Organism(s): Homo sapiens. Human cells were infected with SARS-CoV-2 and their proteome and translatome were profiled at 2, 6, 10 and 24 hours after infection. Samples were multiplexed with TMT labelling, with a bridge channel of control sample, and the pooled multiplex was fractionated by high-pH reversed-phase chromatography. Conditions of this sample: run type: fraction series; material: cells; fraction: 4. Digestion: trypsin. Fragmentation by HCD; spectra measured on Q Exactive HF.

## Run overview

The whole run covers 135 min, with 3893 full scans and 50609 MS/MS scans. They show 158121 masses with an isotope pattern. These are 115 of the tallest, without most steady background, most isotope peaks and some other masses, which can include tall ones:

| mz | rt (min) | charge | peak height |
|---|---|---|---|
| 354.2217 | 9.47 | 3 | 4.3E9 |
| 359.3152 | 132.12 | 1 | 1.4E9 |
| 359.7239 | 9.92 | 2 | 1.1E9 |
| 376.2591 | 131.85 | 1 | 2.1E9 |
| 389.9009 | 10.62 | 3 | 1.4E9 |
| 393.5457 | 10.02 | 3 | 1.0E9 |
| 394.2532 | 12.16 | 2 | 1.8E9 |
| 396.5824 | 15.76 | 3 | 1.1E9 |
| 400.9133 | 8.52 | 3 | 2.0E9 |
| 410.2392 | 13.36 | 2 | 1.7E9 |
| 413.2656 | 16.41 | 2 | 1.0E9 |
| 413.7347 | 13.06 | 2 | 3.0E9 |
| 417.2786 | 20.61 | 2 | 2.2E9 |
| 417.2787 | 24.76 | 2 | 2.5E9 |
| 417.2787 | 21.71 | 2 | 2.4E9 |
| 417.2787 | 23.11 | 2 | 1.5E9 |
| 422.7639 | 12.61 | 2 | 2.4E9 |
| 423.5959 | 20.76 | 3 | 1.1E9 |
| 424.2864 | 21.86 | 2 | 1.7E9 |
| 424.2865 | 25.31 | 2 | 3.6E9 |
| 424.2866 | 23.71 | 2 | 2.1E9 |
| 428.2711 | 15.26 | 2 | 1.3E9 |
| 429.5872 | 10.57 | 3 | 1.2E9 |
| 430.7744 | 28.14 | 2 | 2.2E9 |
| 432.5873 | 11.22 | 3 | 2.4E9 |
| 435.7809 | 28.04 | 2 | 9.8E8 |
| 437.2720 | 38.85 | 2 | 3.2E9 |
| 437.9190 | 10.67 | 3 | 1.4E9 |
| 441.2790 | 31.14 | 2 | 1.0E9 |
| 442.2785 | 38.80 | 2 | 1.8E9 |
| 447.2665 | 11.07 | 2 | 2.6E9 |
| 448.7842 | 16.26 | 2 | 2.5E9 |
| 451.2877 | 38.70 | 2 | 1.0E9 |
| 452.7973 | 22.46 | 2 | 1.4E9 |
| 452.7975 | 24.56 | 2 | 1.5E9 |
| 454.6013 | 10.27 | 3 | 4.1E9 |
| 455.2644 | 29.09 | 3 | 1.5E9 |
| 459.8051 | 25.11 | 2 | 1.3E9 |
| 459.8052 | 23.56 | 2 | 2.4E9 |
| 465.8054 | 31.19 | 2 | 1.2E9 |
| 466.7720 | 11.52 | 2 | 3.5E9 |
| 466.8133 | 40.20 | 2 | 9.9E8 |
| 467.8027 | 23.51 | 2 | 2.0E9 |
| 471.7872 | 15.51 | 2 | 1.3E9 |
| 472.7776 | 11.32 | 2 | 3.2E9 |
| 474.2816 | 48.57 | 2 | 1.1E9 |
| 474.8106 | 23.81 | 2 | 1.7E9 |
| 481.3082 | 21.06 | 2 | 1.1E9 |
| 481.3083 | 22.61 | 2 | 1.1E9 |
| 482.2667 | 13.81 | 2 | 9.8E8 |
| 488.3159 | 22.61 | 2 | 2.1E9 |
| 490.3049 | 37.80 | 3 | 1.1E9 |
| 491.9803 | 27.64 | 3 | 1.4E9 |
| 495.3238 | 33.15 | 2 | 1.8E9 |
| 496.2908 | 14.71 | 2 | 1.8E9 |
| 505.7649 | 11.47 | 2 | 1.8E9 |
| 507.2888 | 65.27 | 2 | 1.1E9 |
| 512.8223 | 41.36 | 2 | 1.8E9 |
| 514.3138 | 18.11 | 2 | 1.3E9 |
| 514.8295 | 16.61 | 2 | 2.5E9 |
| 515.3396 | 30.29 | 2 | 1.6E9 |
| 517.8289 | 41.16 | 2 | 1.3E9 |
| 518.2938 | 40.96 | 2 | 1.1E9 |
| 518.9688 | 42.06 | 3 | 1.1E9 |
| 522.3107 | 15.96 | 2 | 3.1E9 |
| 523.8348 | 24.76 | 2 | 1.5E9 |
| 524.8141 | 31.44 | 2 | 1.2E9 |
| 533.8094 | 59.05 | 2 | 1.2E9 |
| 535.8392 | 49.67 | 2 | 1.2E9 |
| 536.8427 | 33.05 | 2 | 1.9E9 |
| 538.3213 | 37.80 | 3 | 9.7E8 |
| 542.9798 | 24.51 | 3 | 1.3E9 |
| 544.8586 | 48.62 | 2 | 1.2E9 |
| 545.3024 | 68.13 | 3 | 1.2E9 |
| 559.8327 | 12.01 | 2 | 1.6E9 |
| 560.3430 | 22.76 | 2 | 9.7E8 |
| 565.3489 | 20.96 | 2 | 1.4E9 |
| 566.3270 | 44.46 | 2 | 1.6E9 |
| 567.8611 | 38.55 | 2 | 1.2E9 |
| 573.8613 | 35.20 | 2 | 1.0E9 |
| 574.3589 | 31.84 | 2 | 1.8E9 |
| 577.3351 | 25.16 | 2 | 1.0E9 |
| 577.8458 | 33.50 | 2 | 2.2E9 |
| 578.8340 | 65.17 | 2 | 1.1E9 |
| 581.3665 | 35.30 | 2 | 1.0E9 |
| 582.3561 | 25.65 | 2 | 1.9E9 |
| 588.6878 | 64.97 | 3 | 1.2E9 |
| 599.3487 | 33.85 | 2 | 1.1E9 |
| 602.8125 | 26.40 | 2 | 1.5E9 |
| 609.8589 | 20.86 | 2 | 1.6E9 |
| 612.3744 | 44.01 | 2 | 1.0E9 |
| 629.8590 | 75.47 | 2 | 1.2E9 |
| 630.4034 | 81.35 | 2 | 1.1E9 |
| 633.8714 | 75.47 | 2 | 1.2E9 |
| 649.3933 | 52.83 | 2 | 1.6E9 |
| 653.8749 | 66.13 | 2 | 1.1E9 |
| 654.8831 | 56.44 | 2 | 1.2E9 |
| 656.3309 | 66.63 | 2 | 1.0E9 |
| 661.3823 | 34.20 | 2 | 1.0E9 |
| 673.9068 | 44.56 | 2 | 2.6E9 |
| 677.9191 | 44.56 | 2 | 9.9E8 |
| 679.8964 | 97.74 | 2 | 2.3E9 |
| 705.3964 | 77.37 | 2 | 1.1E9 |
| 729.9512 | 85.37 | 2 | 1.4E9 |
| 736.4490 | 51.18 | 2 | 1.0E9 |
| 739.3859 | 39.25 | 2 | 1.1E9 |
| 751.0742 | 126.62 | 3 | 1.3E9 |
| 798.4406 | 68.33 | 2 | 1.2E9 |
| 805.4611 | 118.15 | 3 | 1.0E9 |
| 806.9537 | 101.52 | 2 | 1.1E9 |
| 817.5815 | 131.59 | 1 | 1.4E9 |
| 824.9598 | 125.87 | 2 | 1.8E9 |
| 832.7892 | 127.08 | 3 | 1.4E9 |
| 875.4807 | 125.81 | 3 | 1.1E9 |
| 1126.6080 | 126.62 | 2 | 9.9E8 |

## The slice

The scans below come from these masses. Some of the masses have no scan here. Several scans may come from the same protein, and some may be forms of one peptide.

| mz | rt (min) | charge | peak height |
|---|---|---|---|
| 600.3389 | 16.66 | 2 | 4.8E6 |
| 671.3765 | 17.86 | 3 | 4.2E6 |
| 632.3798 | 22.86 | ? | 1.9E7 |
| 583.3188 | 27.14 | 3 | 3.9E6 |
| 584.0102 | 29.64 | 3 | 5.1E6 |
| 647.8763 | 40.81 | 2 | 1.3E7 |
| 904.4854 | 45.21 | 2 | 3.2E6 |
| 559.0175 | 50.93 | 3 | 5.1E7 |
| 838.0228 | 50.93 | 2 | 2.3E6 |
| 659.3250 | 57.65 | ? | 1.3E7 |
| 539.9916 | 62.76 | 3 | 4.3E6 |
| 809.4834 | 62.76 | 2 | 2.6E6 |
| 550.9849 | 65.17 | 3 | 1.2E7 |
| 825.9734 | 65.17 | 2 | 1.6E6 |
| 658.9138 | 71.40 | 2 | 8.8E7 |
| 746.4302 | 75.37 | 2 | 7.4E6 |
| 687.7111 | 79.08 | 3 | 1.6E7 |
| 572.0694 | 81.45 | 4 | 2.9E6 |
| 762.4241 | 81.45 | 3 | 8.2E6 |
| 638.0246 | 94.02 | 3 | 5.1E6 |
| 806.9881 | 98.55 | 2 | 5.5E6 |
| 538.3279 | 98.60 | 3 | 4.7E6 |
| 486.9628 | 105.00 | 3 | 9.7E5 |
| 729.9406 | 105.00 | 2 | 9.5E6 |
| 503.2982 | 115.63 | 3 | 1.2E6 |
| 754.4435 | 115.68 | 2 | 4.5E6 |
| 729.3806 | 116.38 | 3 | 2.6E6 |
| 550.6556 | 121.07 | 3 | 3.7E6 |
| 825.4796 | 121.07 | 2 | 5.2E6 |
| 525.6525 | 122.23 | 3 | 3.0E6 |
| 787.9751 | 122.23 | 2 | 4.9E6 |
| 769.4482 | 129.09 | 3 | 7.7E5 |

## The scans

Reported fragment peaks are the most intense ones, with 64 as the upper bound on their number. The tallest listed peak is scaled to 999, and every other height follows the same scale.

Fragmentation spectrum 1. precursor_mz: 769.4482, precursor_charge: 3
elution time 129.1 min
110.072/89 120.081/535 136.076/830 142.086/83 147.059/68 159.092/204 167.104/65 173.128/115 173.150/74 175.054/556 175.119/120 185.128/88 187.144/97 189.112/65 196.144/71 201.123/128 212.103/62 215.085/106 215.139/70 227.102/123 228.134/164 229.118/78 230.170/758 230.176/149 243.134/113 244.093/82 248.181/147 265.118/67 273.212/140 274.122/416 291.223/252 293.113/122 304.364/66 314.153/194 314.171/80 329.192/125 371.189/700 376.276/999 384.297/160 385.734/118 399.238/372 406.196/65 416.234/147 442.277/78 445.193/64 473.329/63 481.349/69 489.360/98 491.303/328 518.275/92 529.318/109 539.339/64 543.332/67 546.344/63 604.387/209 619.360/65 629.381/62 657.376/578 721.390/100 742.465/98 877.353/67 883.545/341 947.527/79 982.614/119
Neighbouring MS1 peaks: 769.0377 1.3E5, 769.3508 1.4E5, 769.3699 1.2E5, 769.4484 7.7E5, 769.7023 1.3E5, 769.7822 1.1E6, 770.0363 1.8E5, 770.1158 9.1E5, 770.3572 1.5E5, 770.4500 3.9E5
Explained peaks:
376.276 → y1 +K[+229.1629]
491.303 → y2 +D
604.387 → y3 +I
947.527 → y6 +DDL
416.234 → b2 +[+229.1629]-AD
529.318 → b3 +I
657.376 → b4 +Q
883.545 → b6 +LL
982.614 → b7 +V
273.212 → a1
629.381 → a4
445.193 → int. TIDD
136.076 → imm(Y)
230.170 → intact tag
Peptide call: [+229.1629]-ADIQLLVYTIDDLIDK[+229.1629] 99%

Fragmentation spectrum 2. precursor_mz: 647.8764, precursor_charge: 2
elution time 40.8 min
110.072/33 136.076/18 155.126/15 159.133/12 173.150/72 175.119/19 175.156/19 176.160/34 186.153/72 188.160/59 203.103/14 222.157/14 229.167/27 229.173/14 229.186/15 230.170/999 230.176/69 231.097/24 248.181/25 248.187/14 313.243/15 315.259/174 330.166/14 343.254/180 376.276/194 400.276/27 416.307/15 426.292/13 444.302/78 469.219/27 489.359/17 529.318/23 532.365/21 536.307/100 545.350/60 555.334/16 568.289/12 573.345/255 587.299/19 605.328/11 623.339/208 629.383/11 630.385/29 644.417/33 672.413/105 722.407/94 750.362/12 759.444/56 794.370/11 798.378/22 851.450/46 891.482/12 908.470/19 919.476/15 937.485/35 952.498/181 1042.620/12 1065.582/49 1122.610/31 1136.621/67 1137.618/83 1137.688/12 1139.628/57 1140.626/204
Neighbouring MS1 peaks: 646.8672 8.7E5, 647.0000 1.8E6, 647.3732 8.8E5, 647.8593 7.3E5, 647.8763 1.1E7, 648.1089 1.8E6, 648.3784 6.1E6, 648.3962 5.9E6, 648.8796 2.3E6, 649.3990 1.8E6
Explained peaks:
376.276 → y1 +K[+229.1629]
536.307 → y2 +C[+57.0215]
623.339 → y3 +S
722.407 → y4 +V
851.450 → y5 +E
952.498 → y6 +T
343.254 → b1 +[+229.1629]-I
444.302 → b2 +T
573.345 → b3 +E
672.413 → b4 +V
759.444 → b5 +S
919.476 → b6 +C[+57.0215]
605.328 → y3-H2O
426.292 → b2-H2O
555.334 → b3-H2O
315.259 → a1
416.307 → a2
545.350 → a3
644.417 → a4
891.482 → a6
203.103 → int. TE-CO
231.097 → int. TE
330.166 → int. TEV
230.170 → intact tag
Peptide call: [+229.1629]-ITEVSC[+57.0215]K[+229.1629] 99%

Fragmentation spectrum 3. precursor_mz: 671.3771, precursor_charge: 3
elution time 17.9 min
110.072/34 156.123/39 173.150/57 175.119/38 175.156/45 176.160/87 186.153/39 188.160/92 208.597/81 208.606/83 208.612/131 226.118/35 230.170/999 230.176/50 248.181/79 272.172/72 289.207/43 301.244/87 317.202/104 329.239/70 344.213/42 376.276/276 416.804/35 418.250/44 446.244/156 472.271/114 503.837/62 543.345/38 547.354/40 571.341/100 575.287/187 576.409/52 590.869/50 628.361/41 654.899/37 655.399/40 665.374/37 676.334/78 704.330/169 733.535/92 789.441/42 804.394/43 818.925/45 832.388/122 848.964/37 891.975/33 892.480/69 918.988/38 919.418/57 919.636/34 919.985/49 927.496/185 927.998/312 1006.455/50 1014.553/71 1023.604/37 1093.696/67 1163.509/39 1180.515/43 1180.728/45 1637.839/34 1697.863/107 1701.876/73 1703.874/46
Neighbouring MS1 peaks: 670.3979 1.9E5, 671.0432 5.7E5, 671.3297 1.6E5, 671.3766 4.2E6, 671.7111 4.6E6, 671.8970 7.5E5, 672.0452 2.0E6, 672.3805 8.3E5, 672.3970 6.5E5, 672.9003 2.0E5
Explained peaks:
376.276 → y1 +K[+229.1629]
733.535 → y2 +K[+229.1629]
416.804 → y3++ +V
919.636 → y4 +S
503.837 → y5++ +S
1093.696 → y6 +S
547.354 → y6++
1180.728 → y7 +S
590.869 → y7++
654.899 → y8++ +Q
317.202 → b1 +[+229.1629]-S
446.244 → b2 +E
575.287 → b3 +E
704.330 → b4 +E
832.388 → b5 +Q
919.418 → b6 +S
1006.455 → b7 +S
1180.515 → b9 +SS
818.925 → b11++ +VK[+229.1629]
289.207 → a1
418.250 → a2
676.334 → a4
804.394 → a5
665.374 → p-H2O+++
230.170 → intact tag
655.399 → y8++ 13C
Peptide call: [+229.1629]-SEEEQSSSSVK[+229.1629]K[+229.1629] 99%

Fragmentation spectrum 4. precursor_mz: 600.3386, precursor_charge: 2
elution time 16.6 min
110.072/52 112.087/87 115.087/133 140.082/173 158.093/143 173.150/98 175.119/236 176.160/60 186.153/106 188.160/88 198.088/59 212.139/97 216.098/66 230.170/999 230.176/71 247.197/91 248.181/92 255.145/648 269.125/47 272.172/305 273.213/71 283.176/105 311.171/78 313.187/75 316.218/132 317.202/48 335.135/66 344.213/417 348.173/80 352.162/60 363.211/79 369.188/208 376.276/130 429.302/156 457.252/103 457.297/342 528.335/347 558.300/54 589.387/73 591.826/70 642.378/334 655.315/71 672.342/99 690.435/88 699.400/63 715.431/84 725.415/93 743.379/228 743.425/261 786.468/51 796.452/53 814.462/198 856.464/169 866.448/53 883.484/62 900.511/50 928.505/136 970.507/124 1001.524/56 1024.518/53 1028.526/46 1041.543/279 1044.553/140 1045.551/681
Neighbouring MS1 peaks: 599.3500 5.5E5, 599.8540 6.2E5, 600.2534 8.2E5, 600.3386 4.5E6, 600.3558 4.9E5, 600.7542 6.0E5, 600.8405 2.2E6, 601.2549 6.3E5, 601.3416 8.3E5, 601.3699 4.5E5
Explained peaks:
175.119 → y1 +R
272.172 → y2 +P
457.252 → y4 +AN
558.300 → y5 +T
672.342 → y6 +N
743.379 → y7 +A
856.464 → y8 +L
344.213 → b1 +[+229.1629]-N
457.297 → b2 +L
528.335 → b3 +A
642.378 → b4 +N
743.425 → b5 +T
814.462 → b6 +A
928.505 → b7 +N
158.093 → y1-NH3
255.145 → y2-NH3
369.188 → y3-NH3
655.315 → y6-NH3
725.415 → b5-H2O
796.452 → b6-H2O
316.218 → a1
429.302 → a2
715.431 → a5
786.468 → a6
900.511 → a7
591.826 → p-NH3++
198.088 → int. NT-H2O
216.098 → int. NT
112.087 → imm(R-NH3)
230.170 → intact tag
Peptide call: [+229.1629]-NLANTANPR 99%

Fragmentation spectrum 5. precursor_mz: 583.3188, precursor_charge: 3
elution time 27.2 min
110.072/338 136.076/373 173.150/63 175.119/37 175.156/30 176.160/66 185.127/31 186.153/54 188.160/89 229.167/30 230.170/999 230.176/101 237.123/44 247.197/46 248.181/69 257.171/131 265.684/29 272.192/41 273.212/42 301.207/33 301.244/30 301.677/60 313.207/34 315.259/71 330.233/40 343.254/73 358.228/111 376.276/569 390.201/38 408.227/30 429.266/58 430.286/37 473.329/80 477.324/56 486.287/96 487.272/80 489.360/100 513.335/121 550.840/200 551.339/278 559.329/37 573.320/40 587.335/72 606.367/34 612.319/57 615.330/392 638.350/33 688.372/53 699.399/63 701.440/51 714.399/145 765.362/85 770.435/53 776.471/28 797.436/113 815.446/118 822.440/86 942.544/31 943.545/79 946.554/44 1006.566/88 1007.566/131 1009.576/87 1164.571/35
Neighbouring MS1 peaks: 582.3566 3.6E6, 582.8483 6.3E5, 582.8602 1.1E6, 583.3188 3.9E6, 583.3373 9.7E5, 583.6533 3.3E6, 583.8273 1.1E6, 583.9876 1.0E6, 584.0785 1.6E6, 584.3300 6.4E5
Explained peaks:
376.276 → y1 +K[+229.1629]
513.335 → y2 +H
257.171 → y2++
699.399 → y4 +DA
770.435 → y5 +A
358.228 → b1 +[+229.1629]-Q
429.266 → b2 +A
486.287 → b3 +G
615.330 → b4 +E
714.399 → b5 +V
815.446 → b6 +T
1164.571 → b9 +YAD
797.436 → b6-H2O
330.233 → a1
587.335 → a4
110.072 → imm(H)
136.076 → imm(Y)
230.170 → intact tag
Peptide call: [+229.1629]-QAGEVTYADAHK[+229.1629] 99%

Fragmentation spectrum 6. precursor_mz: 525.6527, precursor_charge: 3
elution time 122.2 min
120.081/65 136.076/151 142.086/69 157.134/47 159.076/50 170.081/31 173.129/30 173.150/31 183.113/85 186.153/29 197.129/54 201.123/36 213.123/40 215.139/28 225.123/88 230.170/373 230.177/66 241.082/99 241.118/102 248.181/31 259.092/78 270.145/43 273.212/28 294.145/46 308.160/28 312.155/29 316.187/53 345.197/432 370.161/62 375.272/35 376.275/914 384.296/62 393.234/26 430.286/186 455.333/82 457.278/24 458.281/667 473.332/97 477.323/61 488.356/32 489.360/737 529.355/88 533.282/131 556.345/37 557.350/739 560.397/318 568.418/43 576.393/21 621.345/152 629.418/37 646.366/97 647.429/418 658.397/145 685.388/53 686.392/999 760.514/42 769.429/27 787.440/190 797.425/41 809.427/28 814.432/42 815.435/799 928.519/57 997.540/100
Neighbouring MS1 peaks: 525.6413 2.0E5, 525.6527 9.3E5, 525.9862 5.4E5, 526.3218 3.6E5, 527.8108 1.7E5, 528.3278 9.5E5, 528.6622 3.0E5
Explained peaks:
376.275 → y1 +K[+229.1629]
489.360 → y2 +L
560.397 → y3 +A
647.429 → y4 +S
760.514 → y5 +L
345.197 → b1 +[+229.1629]-D
458.281 → b2 +I
557.350 → b3 +V
686.392 → b4 +E
815.435 → b5 +E
928.519 → b6 +L
629.418 → y4-H2O
797.425 → b5-H2O
997.540 → b7-H2O
430.286 → a2
529.355 → a3
658.397 → a4
787.440 → a5
159.076 → int. SA
173.129 → int. LS-CO
183.113 → int. LS-H2O
201.123 → int. LS
241.082 → int. EE-H2O
259.092 → int. EE
230.170 → intact tag
Peptide call: [+229.1629]-DIVEELSALK[+229.1629] 99%

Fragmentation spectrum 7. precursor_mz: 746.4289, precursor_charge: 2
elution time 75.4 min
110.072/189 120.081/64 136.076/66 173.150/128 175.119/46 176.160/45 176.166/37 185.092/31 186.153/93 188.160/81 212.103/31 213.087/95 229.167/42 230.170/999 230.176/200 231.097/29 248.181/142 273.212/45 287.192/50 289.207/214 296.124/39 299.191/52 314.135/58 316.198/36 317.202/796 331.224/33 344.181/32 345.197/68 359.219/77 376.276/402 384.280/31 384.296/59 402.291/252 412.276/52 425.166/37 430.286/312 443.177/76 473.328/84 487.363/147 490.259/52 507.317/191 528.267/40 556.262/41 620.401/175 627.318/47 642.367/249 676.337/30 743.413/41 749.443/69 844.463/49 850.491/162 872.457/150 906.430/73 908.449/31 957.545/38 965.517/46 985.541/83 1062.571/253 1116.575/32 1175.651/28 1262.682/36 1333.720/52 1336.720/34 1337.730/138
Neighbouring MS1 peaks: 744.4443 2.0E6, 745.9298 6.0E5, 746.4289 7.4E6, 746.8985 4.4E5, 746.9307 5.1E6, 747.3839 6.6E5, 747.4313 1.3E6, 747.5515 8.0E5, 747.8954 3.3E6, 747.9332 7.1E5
Explained peaks:
376.276 → y1 +K[+229.1629]
507.317 → y2 +M
620.401 → y3 +L
749.443 → y4 +E
850.491 → y5 +T
965.517 → y6 +D
1062.571 → y7 +P
1175.651 → y8 +L
317.202 → b1 +[+229.1629]-S
430.286 → b2 +L
642.367 → b4 +PD
743.413 → b5 +T
872.457 → b6 +E
985.541 → b7 +L
1116.575 → b8 +M
412.276 → b2-H2O
289.207 → a1
402.291 → a2
844.463 → a6
957.545 → a7
185.092 → int. PD-CO
213.087 → int. PD
231.097 → int. TE
296.124 → int. PDT-H2O
314.135 → int. PDT
344.181 → int. TEL
443.177 → int. PDTE
556.262 → int. PDTEL
230.170 → intact tag
Peptide call: [+229.1629]-SLPDTELMK[+229.1629] 99%

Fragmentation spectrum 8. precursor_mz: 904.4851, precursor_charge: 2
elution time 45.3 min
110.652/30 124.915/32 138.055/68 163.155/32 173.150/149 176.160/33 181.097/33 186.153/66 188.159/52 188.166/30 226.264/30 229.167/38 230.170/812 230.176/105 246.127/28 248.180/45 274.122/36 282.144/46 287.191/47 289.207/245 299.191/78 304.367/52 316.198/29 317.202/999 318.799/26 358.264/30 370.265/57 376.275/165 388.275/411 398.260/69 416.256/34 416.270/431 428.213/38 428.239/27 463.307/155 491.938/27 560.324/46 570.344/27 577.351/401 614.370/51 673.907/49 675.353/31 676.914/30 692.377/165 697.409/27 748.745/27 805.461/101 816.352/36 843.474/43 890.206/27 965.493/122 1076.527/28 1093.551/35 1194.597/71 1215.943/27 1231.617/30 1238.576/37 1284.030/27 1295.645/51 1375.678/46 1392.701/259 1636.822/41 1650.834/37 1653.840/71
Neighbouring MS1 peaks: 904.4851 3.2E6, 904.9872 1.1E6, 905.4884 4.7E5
Explained peaks:
376.275 → y1 +K[+229.1629]
463.307 → y2 +S
577.351 → y3 +N
692.377 → y4 +D
805.461 → y5 +L
965.493 → y6 +C[+57.0215]
1093.551 → y7 +Q
1194.597 → y8 +T
1295.645 → y9 +T
1392.701 → y10 +P
317.202 → b1 +[+229.1629]-S
416.270 → b2 +V
614.370 → b4 +PT
843.474 → b6 +TQ
1231.617 → b9 +C[+57.0215]LD
358.264 → y1-H2O
560.324 → y3-NH3
675.353 → y4-NH3
1076.527 → y7-NH3
1375.678 → y10-NH3
398.260 → b2-H2O
697.409 → b5-H2O
289.207 → a1
388.275 → a2
246.127 → int. C[+57.0215]L-CO
274.122 → int. C[+57.0215]L
428.213 → int. PTTQ
230.170 → intact tag
Peptide call: [+229.1629]-SVPTTQC[+57.0215]LDNSK[+229.1629] 99%

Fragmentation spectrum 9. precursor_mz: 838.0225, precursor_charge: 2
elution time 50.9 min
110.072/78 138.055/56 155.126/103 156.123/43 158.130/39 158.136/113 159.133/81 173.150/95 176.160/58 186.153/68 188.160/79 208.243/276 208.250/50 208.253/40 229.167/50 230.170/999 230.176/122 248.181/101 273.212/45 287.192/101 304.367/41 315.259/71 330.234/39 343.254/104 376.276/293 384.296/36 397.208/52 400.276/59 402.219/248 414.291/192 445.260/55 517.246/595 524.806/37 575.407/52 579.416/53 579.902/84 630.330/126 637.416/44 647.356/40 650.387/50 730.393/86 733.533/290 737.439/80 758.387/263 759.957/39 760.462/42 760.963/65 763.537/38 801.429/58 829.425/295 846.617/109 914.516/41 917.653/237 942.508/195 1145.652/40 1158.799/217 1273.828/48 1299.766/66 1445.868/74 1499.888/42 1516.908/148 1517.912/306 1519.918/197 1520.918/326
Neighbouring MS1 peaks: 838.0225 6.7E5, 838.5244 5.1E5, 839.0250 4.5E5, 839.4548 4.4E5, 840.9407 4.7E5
Explained peaks:
376.276 → y1 +K[+229.1629]
733.533 → y2 +K[+229.1629]
846.617 → y3 +I
917.653 → y4 +A
1158.799 → y6 +LQ
579.902 → y6++
1273.828 → y7 +D
637.416 → y7++
287.192 → b1 +[+229.1629]-G
402.219 → b2 +D
517.246 → b3 +D
630.330 → b4 +L
758.387 → b5 +Q
829.425 → b6 +A
942.508 → b7 +I
1299.766 → b8 +K[+229.1629]
650.387 → b8++
730.393 → a5
801.429 → a6
914.516 → a7
230.170 → intact tag
Peptide call: [+229.1629]-GDDLQAIK[+229.1629]K[+229.1629] 99%

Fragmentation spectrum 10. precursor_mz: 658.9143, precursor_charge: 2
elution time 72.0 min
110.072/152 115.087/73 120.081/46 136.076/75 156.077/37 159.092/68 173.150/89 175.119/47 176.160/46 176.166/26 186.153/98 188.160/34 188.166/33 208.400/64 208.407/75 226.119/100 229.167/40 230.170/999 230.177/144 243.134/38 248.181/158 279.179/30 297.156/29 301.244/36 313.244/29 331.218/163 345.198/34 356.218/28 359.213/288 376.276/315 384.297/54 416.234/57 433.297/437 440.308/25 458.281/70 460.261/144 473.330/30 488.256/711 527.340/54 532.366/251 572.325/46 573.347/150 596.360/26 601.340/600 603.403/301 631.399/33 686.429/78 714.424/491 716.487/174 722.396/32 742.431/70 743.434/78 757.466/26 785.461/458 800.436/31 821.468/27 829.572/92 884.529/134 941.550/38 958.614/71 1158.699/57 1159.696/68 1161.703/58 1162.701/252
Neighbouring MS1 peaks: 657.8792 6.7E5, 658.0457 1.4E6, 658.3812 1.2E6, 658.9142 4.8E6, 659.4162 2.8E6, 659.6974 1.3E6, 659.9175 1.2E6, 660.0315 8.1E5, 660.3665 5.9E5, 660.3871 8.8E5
Explained peaks:
376.276 → y1 +K[+229.1629]
433.297 → y2 +G
532.366 → y3 +V
603.403 → y4 +A
716.487 → y5 +L
829.572 → y6 +L
958.614 → y7 +E
359.213 → b1 +[+229.1629]-E
488.256 → b2 +E
601.340 → b3 +L
714.424 → b4 +L
785.461 → b5 +A
884.529 → b6 +V
941.550 → b7 +G
331.218 → a1
460.261 → a2
573.347 → a3
686.429 → a4
757.466 → a5
243.134 → int. EL
356.218 → int. ELL
230.170 → intact tag
Peptide call: [+229.1629]-EELLAVGK[+229.1629] 99%

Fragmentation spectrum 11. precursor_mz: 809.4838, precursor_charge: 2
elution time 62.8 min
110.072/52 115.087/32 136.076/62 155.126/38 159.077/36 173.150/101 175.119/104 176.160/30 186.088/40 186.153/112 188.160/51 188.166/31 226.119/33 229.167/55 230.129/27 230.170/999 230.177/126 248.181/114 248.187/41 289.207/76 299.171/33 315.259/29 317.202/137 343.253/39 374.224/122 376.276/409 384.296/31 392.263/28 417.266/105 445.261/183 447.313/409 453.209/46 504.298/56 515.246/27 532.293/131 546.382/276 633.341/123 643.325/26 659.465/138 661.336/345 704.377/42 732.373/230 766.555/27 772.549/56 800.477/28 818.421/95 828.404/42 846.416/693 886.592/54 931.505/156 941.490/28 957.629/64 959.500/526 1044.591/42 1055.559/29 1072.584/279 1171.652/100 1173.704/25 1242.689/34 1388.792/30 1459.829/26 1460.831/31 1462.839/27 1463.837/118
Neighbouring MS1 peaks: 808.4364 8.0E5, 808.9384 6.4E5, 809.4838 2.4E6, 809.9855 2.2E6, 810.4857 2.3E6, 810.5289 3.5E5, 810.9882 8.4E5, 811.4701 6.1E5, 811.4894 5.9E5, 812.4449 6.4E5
Explained peaks:
376.276 → y1 +K[+229.1629]
447.313 → y2 +A
546.382 → y3 +V
659.465 → y4 +I
772.549 → y5 +L
886.592 → y6 +N
957.629 → y7 +A
1173.704 → y9 +SE
317.202 → b1 +[+229.1629]-S
374.224 → b2 +G
445.261 → b3 +A
532.293 → b4 +S
661.336 → b5 +E
732.373 → b6 +A
846.416 → b7 +N
959.500 → b8 +L
1072.584 → b9 +I
1171.652 → b10 +V
1242.689 → b11 +A
643.325 → b5-H2O
828.404 → b7-H2O
941.490 → b8-H2O
1055.559 → b9-NH3
289.207 → a1
417.266 → a3
504.298 → a4
633.341 → a5
704.377 → a6
818.421 → a7
931.505 → a8
1044.591 → a9
800.477 → p-H2O++
159.077 → int. AS
186.088 → int. AN
299.171 → int. ANL
230.170 → intact tag
Peptide call: [+229.1629]-SGASEANLIVAK[+229.1629] 99%

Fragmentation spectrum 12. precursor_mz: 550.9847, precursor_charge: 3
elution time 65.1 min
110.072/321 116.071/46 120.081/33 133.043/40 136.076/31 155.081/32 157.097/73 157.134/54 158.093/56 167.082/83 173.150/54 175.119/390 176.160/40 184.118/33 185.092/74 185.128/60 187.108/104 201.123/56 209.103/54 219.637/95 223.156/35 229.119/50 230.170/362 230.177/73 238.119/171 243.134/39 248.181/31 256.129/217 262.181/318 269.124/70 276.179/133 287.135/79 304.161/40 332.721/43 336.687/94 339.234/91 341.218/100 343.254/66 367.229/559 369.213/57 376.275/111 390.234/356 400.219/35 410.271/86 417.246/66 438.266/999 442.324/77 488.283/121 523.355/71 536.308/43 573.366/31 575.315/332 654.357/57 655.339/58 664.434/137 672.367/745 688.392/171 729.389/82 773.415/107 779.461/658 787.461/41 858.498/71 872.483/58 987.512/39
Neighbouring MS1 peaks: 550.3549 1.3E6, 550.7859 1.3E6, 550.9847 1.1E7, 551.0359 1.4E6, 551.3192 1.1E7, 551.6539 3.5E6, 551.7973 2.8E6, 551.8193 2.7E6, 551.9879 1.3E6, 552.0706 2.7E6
Explained peaks:
175.119 → y1 +R
304.161 → y2 +E
417.246 → y3 +I
488.283 → y4 +A
575.315 → y5 +S
672.367 → y6 +P
336.687 → y6++
773.415 → y7 +T
872.483 → y8 +V
987.512 → y9 +D
367.229 → b1 +[+229.1629]-H
184.118 → b1++
438.266 → b2 +A
219.637 → b2++
276.179 → b3++ +L
664.434 → b4 +L
332.721 → b4++
779.461 → b5 +D
390.234 → b5++
158.093 → y1-NH3
287.135 → y2-NH3
400.219 → y3-NH3
654.357 → y6-H2O
655.339 → y6-NH3
339.234 → a1
410.271 → a2
523.355 → a3
157.097 → int. PS-CO
157.134 → int. AL-CO
167.082 → int. PS-H2O
185.092 → int. PS
185.128 → int. AL
201.123 → int. VT
229.119 → int. LD
238.119 → int. PSA-H2O
243.134 → int. IE
256.129 → int. PSA
369.213 → int. PSAI
110.072 → imm(H)
230.170 → intact tag
Peptide call: [+229.1629]-HALLDVTPSAIER 99%

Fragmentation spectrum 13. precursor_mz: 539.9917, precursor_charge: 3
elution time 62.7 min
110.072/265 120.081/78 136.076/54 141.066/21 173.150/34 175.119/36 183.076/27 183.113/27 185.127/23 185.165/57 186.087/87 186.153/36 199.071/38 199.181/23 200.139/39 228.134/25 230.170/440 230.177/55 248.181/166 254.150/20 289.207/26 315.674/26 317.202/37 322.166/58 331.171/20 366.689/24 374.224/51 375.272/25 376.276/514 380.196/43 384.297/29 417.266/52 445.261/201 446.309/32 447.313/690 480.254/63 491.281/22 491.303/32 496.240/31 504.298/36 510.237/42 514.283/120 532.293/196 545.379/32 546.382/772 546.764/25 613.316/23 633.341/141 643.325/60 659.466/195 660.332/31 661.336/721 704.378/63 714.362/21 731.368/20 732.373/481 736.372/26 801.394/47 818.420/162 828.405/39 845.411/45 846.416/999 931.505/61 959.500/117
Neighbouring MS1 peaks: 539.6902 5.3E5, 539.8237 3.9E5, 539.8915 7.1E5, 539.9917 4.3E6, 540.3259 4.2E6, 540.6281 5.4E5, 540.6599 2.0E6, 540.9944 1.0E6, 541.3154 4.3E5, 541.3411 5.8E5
Same neutral mass as scan 11, at another charge and at about the same time. Recurring here: scan 11's b5, b6, b7, b8, y1, y2, y3 and y4.
Explained peaks:
376.276 → y1 +K[+229.1629]
447.313 → y2 +A
546.382 → y3 +V
659.466 → y4 +I
317.202 → b1 +[+229.1629]-S
374.224 → b2 +G
445.261 → b3 +A
532.293 → b4 +S
661.336 → b5 +E
732.373 → b6 +A
846.416 → b7 +N
959.500 → b8 +L
514.283 → b4-H2O
643.325 → b5-H2O
714.362 → b6-H2O
828.405 → b7-H2O
289.207 → a1
417.266 → a3
504.298 → a4
633.341 → a5
704.378 → a6
818.420 → a7
931.505 → a8
186.087 → int. AN
200.139 → int. NL-CO
228.134 → int. NL
230.170 → intact tag
Peptide call: [+229.1629]-SGASEANLIVAK[+229.1629] 99%

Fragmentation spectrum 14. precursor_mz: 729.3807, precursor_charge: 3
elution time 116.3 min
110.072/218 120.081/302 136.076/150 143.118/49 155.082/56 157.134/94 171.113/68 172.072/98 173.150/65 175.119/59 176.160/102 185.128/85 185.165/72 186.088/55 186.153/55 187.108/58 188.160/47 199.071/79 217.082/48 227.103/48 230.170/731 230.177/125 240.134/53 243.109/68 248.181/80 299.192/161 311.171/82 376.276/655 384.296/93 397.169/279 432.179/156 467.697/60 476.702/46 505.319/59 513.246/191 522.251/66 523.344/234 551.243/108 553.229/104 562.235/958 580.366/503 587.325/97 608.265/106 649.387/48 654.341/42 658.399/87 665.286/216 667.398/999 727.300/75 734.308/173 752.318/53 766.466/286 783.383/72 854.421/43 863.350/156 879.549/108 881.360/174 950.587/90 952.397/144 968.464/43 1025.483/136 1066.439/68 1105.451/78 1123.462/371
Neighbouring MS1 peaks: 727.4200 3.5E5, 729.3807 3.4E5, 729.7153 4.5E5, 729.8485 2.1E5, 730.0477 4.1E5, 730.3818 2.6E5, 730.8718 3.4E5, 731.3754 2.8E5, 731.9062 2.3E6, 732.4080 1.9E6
Explained peaks:
376.276 → y1 +K[+229.1629]
523.344 → y2 +F
580.366 → y3 +G
667.398 → y4 +S
766.466 → y5 +V
879.549 → y6 +L
950.587 → y7 +A
397.169 → b1 +[+229.1629]-S[+79.9663]
551.243 → b3 +PG
608.265 → b4 +G
665.286 → b5 +G
752.318 → b6 +S
881.360 → b7 +E
952.397 → b8 +A
1066.439 → b9 +N
1123.462 → b10 +G
649.387 → y4-H2O
654.341 → b6-H3PO4
734.308 → b6-H2O
783.383 → b7-H3PO4
863.350 → b7-H2O
854.421 → b8-H3PO4
968.464 → b9-H3PO4
1025.483 → b10-H3PO4
1105.451 → b10-H2O
143.118 → int. GL-CO
155.082 → int. PG
157.134 → int. LA-CO
171.113 → int. GL
172.072 → int. NG
185.128 → int. LA
186.088 → int. AN
187.108 → int. VS
199.071 → int. SE-H2O
217.082 → int. SE
243.109 → int. ANG
120.081 → imm(F)
230.170 → intact tag
Peptide call: [+229.1629]-S[+79.9663]PGGGSEANGLALVSGFK[+229.1629] 99%

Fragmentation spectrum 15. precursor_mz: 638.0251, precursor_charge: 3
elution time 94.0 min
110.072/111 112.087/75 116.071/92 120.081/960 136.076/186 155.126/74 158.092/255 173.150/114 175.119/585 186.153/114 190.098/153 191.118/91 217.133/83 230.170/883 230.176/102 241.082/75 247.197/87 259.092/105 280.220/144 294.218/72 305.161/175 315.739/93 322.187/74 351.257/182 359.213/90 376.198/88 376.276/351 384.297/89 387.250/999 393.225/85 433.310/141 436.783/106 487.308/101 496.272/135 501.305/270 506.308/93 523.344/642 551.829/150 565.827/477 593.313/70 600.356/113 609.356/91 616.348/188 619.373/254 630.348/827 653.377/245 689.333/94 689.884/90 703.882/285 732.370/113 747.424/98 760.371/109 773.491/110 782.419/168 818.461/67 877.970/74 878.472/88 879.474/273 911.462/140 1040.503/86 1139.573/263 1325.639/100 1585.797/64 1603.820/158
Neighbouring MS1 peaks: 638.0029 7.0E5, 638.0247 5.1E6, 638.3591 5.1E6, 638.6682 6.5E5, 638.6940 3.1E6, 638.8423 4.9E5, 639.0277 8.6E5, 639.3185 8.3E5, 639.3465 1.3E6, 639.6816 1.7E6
Explained peaks:
175.119 → y1 +R
322.187 → y2 +F
393.225 → y3 +A
506.308 → y4 +L
653.377 → y5 +F
782.419 → y6 +E
911.462 → y7 +E
1040.503 → y8 +E
1139.573 → y9 +V
1325.639 → y11 +AD
294.218 → b1++ +[+229.1629]-K[+229.1629]
773.491 → b3 +AD
387.250 → b3++
436.783 → b4++ +V
501.305 → b5++ +E
565.827 → b6++ +E
630.348 → b7++ +E
703.882 → b8++ +F
158.092 → y1-NH3
305.161 → y2-NH3
376.198 → y3-NH3
241.082 → int. EE-H2O
259.092 → int. EE
112.087 → imm(R-NH3)
120.081 → imm(F)
230.170 → intact tag
Peptide call: [+229.1629]-K[+229.1629]ADVEEEFLAFR 99%

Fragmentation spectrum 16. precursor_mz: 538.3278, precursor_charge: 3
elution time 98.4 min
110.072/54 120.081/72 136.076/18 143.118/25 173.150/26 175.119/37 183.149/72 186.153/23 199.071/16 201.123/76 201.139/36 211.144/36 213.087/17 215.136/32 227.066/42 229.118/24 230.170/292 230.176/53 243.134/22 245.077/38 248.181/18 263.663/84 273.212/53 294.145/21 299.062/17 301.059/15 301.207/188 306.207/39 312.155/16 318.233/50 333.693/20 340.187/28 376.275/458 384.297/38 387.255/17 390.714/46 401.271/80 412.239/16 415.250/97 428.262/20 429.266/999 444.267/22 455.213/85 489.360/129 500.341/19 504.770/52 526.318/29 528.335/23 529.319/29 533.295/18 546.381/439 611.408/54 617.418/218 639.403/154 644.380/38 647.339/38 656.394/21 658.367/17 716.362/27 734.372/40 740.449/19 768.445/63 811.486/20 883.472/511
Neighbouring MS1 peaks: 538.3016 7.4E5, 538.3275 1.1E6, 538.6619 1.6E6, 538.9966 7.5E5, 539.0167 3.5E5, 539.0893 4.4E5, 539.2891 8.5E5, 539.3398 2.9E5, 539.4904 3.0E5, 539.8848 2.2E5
Explained peaks:
376.275 → y1 +K[+229.1629]
489.360 → y2 +L
546.381 → y3 +G
617.418 → y4 +A
301.207 → b1 +[+229.1629]-A
429.266 → b2 +Q
526.318 → b3 +P
639.403 → b4 +L
768.445 → b5 +E
883.472 → b6 +D
412.239 → b2-NH3
273.212 → a1
401.271 → a2
611.408 → a4
740.449 → a5
183.149 → int. PL-CO
201.123 → int. DL-CO
211.144 → int. PL
227.066 → int. ED-H2O
229.118 → int. DL
243.134 → int. LE
245.077 → int. ED
340.187 → int. PLE
455.213 → int. PLED
230.170 → intact tag
Peptide call: [+229.1629]-AQPLEDLAGLK[+229.1629] 99%

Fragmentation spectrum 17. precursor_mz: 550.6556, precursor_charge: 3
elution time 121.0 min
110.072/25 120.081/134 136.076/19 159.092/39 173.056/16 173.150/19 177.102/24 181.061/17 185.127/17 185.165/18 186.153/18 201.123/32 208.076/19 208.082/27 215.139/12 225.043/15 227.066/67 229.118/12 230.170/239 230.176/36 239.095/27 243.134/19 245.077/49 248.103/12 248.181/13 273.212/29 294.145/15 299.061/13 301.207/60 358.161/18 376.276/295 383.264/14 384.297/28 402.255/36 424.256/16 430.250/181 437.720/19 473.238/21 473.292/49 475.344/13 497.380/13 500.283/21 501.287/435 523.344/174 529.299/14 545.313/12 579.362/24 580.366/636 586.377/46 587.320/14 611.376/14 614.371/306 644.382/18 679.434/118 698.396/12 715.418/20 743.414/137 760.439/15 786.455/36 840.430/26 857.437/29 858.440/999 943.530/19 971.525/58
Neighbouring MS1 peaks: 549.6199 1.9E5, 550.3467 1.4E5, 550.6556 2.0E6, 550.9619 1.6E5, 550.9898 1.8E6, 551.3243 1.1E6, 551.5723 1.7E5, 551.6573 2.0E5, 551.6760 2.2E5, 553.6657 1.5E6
Explained peaks:
376.276 → y1 +K[+229.1629]
523.344 → y2 +F
580.366 → y3 +G
679.434 → y4 +V
301.207 → b1 +[+229.1629]-A
430.250 → b2 +E
501.287 → b3 +A
614.371 → b4 +L
743.414 → b5 +E
858.440 → b6 +D
971.525 → b7 +L
840.430 → b6-H2O
273.212 → a1
402.255 → a2
473.292 → a3
586.377 → a4
715.418 → a5
943.530 → a7
185.127 → int. AL
201.123 → int. DL-CO
215.139 → int. LE-CO
227.066 → int. ED-H2O
229.118 → int. DL
243.134 → int. LE
245.077 → int. ED
358.161 → int. LED
120.081 → imm(F)
230.170 → intact tag
Peptide call: [+229.1629]-AEALEDLVGFK[+229.1629] 99%

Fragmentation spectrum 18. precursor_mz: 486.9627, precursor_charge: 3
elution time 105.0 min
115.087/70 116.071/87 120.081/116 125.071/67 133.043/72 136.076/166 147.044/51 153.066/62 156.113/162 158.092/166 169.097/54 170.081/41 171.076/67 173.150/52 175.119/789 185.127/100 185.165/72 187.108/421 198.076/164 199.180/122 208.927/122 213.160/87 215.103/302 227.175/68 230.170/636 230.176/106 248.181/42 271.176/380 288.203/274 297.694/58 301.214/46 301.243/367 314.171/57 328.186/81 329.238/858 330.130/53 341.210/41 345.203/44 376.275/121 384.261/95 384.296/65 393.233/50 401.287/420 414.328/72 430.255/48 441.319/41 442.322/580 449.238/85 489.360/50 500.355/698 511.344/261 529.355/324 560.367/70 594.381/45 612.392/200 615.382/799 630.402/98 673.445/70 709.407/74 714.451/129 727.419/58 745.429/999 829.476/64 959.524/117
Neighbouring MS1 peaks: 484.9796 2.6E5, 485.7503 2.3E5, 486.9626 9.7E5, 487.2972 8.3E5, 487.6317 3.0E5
Explained peaks:
175.119 → y1 +R
288.203 → y2 +L
401.287 → y3 +I
500.355 → y4 +V
615.382 → y5 +D
714.451 → y6 +V
829.476 → y7 +D
329.238 → b1 +[+229.1629]-V
442.322 → b2 +L
529.355 → b3 +S
630.402 → b4 +T
745.429 → b5 +D
959.524 → b7 +VD
158.092 → y1-NH3
271.176 → y2-NH3
384.261 → y3-NH3
511.344 → b3-H2O
612.392 → b4-H2O
727.419 → b5-H2O
301.243 → a1
414.328 → a2
185.165 → int. VI-CO
187.108 → int. DV-CO
199.180 → int. IL-CO
213.160 → int. VI
215.103 → int. DV
227.175 → int. IL
314.171 → int. VDV
328.186 → int. DVI
330.130 → int. DVD
230.170 → intact tag
Peptide call: [+229.1629]-VLSTDVDVILR 99%

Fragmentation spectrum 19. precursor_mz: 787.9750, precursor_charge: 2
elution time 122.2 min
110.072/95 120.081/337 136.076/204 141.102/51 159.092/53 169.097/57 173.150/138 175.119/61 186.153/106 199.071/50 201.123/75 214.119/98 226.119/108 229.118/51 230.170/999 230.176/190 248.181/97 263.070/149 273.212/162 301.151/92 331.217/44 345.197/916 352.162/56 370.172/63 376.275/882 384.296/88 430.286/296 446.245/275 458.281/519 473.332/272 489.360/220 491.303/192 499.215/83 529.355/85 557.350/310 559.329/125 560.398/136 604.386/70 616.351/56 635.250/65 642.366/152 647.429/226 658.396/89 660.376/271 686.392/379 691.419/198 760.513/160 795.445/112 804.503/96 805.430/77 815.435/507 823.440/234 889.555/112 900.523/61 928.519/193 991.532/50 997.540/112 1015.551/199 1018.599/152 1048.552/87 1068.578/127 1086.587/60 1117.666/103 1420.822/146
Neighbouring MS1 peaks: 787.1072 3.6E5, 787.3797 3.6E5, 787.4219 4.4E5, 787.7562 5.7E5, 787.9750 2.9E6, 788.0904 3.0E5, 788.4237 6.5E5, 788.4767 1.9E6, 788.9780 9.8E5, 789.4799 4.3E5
The same neutral mass as scan 6, in a different charge state and at about the same time. Recurring here: that scan's b4, b5, b6, y1, y2, y3, y4 and y5.
Explained peaks:
376.275 → y1 +K[+229.1629]
489.360 → y2 +L
560.398 → y3 +A
647.429 → y4 +S
760.513 → y5 +L
889.555 → y6 +E
1018.599 → y7 +E
1117.666 → y8 +V
345.197 → b1 +[+229.1629]-D
458.281 → b2 +I
557.350 → b3 +V
686.392 → b4 +E
815.435 → b5 +E
928.519 → b6 +L
1015.551 → b7 +S
1086.587 → b8 +A
997.540 → b7-H2O
1068.578 → b8-H2O
430.286 → a2
529.355 → a3
658.396 → a4
900.523 → a6
201.123 → int. LS
229.118 → int. VE
230.170 → intact tag
Peptide call: [+229.1629]-DIVEELSALK[+229.1629] 99%

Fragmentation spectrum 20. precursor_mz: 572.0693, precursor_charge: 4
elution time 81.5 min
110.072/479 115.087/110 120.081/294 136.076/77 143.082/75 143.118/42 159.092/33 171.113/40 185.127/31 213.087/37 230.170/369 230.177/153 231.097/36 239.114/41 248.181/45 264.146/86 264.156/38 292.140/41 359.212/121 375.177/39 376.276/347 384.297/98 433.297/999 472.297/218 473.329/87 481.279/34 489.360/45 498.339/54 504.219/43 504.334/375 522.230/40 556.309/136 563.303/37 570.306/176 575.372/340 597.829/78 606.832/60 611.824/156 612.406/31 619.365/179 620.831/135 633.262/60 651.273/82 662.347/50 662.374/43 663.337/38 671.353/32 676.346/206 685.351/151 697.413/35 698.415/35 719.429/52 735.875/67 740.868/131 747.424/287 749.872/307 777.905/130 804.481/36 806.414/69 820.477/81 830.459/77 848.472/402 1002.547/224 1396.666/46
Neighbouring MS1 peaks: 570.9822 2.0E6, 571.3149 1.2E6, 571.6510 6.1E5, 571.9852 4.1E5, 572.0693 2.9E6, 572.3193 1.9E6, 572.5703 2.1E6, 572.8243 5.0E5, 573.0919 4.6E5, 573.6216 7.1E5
Explained peaks:
376.276 → y1 +K[+229.1629]
433.297 → y2 +G
504.334 → y3 +A
575.372 → y4 +A
556.309 → y14+++
359.212 → b1 +[+229.1629]-E
472.297 → b2 +L
619.365 → b3 +F
747.424 → b4 +Q
848.472 → b5 +T
1002.547 → b7 +PG
570.306 → b8++ +H
620.831 → b9++ +T
685.351 → b10++ +E
749.872 → b11++ +E
806.414 → b12++ +L
830.459 → b5-H2O
611.824 → b9-H2O++
676.346 → b10-H2O++
740.868 → b11-H2O++
719.429 → a4
820.477 → a5
115.087 → int. AA-CO
143.082 → int. AA
143.118 → int. VA-CO
171.113 → int. VA
213.087 → int. TE-H2O
231.097 → int. TE
239.114 → int. HT
292.140 → int. PGH
522.230 → int. PGHTE
651.273 → int. PGHTEE
110.072 → imm(H)
120.081 → imm(F)
230.170 → intact tag
Peptide call: [+229.1629]-ELFQTPGHTEELVAAGK[+229.1629] 99%

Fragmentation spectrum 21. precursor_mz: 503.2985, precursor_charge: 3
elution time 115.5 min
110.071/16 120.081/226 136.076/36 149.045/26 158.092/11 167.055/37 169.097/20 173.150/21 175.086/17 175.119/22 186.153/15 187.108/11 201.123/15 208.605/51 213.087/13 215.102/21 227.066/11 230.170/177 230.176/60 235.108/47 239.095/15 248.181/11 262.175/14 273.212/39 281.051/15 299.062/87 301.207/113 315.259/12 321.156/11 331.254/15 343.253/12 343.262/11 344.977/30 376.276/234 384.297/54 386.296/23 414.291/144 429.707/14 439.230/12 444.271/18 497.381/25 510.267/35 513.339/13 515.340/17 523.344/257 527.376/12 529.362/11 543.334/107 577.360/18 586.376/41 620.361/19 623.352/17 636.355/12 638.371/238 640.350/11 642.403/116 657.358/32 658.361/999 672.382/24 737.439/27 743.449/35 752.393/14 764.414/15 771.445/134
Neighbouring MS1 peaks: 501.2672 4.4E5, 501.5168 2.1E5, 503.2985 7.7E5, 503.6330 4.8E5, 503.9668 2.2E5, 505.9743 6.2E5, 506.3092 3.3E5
Explained peaks:
376.276 → y1 +K[+229.1629]
523.344 → y2 +F
262.175 → y2++
638.371 → y3 +D
737.439 → y4 +V
301.207 → b1 +[+229.1629]-A
414.291 → b2 +L
543.334 → b3 +E
658.361 → b4 +D
771.445 → b5 +L
620.361 → y3-H2O
640.350 → b4-H2O
273.212 → a1
386.296 → a2
515.340 → a3
743.449 → a5
187.108 → int. VD-CO
215.102 → int. VD
120.081 → imm(F)
230.170 → intact tag
Peptide call: [+229.1629]-ALEDLVDFK[+229.1629] 99%

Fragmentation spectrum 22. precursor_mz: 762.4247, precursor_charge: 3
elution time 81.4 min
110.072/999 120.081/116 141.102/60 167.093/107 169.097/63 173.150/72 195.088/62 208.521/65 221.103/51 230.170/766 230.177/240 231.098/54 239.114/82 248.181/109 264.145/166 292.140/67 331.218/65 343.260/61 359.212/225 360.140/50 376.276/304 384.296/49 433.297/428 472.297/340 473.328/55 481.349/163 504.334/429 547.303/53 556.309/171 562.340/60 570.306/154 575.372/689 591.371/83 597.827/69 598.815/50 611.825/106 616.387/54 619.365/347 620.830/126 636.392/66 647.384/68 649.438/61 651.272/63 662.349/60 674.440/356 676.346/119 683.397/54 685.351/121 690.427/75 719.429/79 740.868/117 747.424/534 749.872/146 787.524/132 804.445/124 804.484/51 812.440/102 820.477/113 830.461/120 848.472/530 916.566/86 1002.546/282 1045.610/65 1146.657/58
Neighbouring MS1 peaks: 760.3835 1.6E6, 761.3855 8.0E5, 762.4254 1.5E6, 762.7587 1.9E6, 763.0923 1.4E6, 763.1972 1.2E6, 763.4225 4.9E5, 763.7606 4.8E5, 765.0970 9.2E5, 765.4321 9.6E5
Same neutral mass as scan 20, in a different charge state and at about the same time. Shared peaks include scan 20's b8++, b9++, b10++, b11++, y1, y2, y3 and y4.
Explained peaks:
376.276 → y1 +K[+229.1629]
433.297 → y2 +G
504.334 → y3 +A
575.372 → y4 +A
674.440 → y5 +V
787.524 → y6 +L
916.566 → y7 +E
1045.610 → y8 +E
1146.657 → y9 +T
359.212 → b1 +[+229.1629]-E
472.297 → b2 +L
619.365 → b3 +F
747.424 → b4 +Q
848.472 → b5 +T
1002.546 → b7 +PG
570.306 → b8++ +H
620.830 → b9++ +T
685.351 → b10++ +E
749.872 → b11++ +E
830.461 → b5-H2O
611.825 → b9-H2O++
676.346 → b10-H2O++
740.868 → b11-H2O++
331.218 → a1
591.371 → a3
719.429 → a4
820.477 → a5
167.093 → int. GH-CO
195.088 → int. GH
221.103 → int. HT-H2O
231.098 → int. TE
239.114 → int. HT
292.140 → int. PGH
360.140 → int. TEE
651.272 → int. PGHTEE
110.072 → imm(H)
120.081 → imm(F)
230.170 → intact tag
Peptide call: [+229.1629]-ELFQTPGHTEELVAAGK[+229.1629] 99%

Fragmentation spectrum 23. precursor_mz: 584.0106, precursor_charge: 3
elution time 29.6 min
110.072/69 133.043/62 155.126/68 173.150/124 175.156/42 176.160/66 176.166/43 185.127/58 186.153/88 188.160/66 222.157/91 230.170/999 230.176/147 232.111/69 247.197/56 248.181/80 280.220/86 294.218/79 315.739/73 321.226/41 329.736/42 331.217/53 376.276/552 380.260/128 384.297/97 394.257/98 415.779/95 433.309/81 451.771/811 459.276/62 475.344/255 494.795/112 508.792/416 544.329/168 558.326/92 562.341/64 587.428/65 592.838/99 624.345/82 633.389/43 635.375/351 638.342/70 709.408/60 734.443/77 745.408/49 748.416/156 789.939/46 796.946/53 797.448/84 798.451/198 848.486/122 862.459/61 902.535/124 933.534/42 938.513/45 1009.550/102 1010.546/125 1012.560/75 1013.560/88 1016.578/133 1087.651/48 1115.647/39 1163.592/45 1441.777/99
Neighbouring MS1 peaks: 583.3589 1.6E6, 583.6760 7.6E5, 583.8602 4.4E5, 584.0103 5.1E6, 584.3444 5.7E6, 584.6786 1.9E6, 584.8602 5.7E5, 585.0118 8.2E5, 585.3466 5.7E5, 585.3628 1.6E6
Explained peaks:
376.276 → y1 +K[+229.1629]
475.344 → y2 +V
635.375 → y3 +C[+57.0215]
734.443 → y4 +V
848.486 → y5 +N
1163.592 → y8 +AED
587.428 → b1 +[+229.1629]-K[+229.1629]
294.218 → b1++
329.736 → b2++ +A
394.257 → b3++ +E
902.535 → b4 +D
451.771 → b4++
1016.578 → b5 +N
508.792 → b5++
1115.647 → b6 +V
558.326 → b6++
638.342 → b7++ +C[+57.0215]
321.226 → b2-NH3++
1087.651 → a6
133.043 → imm(C(cam))
230.170 → intact tag
Peptide call: [+229.1629]-K[+229.1629]AEDNVC[+57.0215]VK[+229.1629] 99%

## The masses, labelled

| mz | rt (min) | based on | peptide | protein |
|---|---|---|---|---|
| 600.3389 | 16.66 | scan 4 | [+229.1629]-NLANTANPR | CTTNBP2NL |
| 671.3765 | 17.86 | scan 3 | [+229.1629]-SEEEQSSSSVK[+229.1629]K[+229.1629] | HNRNPC (or a close relative) |
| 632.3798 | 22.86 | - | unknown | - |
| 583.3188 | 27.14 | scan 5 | [+229.1629]-QAGEVTYADAHK[+229.1629] | SRSF4 (or a close relative) |
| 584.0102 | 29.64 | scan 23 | [+229.1629]-K[+229.1629]AEDNVC[+57.0215]VK[+229.1629] | MKI67 |
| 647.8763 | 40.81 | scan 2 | [+229.1629]-ITEVSC[+57.0215]K[+229.1629] | MKI67 |
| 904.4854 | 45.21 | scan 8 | [+229.1629]-SVPTTQC[+57.0215]LDNSK[+229.1629] | MKI67 |
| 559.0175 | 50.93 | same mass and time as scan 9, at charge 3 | [+229.1629]-GDDLQAIK[+229.1629]K[+229.1629] | HNRNPC (or a close relative) |
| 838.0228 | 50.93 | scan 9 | [+229.1629]-GDDLQAIK[+229.1629]K[+229.1629] | HNRNPC (or a close relative) |
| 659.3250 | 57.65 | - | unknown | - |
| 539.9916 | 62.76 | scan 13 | [+229.1629]-SGASEANLIVAK[+229.1629] | MKI67 |
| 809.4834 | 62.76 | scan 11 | [+229.1629]-SGASEANLIVAK[+229.1629] | MKI67 |
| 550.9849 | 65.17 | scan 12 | [+229.1629]-HALLDVTPSAIER | TJP3 |
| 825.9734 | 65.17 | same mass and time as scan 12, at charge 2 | [+229.1629]-HALLDVTPSAIER | TJP3 |
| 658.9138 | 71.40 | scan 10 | [+229.1629]-EELLAVGK[+229.1629] | MKI67 |
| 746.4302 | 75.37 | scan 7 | [+229.1629]-SLPDTELMK[+229.1629] | MKI67 |
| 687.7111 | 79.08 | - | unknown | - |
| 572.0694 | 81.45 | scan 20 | [+229.1629]-ELFQTPGHTEELVAAGK[+229.1629] | MKI67 |
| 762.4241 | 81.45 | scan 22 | [+229.1629]-ELFQTPGHTEELVAAGK[+229.1629] | MKI67 |
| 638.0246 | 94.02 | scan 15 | [+229.1629]-K[+229.1629]ADVEEEFLAFR | MKI67 |
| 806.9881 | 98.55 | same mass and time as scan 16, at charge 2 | [+229.1629]-AQPLEDLAGLK[+229.1629] | MKI67 |
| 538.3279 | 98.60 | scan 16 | [+229.1629]-AQPLEDLAGLK[+229.1629] | MKI67 |
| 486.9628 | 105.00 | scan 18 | [+229.1629]-VLSTDVDVILR | ABHD10 |
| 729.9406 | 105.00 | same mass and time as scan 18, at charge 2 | [+229.1629]-VLSTDVDVILR | ABHD10 |
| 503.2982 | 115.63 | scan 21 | [+229.1629]-ALEDLVDFK[+229.1629] | MKI67 |
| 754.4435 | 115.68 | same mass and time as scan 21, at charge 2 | [+229.1629]-ALEDLVDFK[+229.1629] | MKI67 |
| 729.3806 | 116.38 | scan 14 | [+229.1629]-S[+79.9663]PGGGSEANGLALVSGFK[+229.1629] | TJP3 |
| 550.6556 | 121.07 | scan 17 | [+229.1629]-AEALEDLVGFK[+229.1629] | MKI67 |
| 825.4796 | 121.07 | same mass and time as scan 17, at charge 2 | [+229.1629]-AEALEDLVGFK[+229.1629] | MKI67 |
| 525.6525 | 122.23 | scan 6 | [+229.1629]-DIVEELSALK[+229.1629] | MKI67 |
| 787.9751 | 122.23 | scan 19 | [+229.1629]-DIVEELSALK[+229.1629] | MKI67 |
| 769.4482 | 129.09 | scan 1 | [+229.1629]-ADIQLLVYTIDDLIDK[+229.1629] | ABHD10 |

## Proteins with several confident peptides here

- Scans 1 and 18: 2 peptides of Palmitoyl-protein thioesterase ABHD10, mitochondrial (ABHD10, Q9NUJ1). These scans cover residues 264-274 and 285-300 of its 306 residues.
- Scans 2, 6, 7, 8, 10, 11, 13, 15, 16, 17, 19, 20, 21, 22 and 23: 12 peptides of Proliferation marker protein Ki-67 (MKI67, P46013). These scans cover residues 220-231, 648-659, 969-977, 1036-1043, 1229-1245, 1461-1471, 1883-1894, 1976-1982, 2129-2138, 2431-2441, 2555-2563 and 3235-3243 of its 3256 residues.
- Scans 3 and 9: 2 peptides of Isoform C1 of Heterogeneous nuclear ribonucleoproteins C1/C2 (HNRNPC, P07910-2). These scans cover residues 177-185 and 220-231 of its 293 residues. Each could also come from a close relative.
- Scans 12 and 14: 2 peptides of Tight junction protein ZO-3 (TJP3, O95049). These scans cover residues 164-181 and 673-685 of its 919 residues.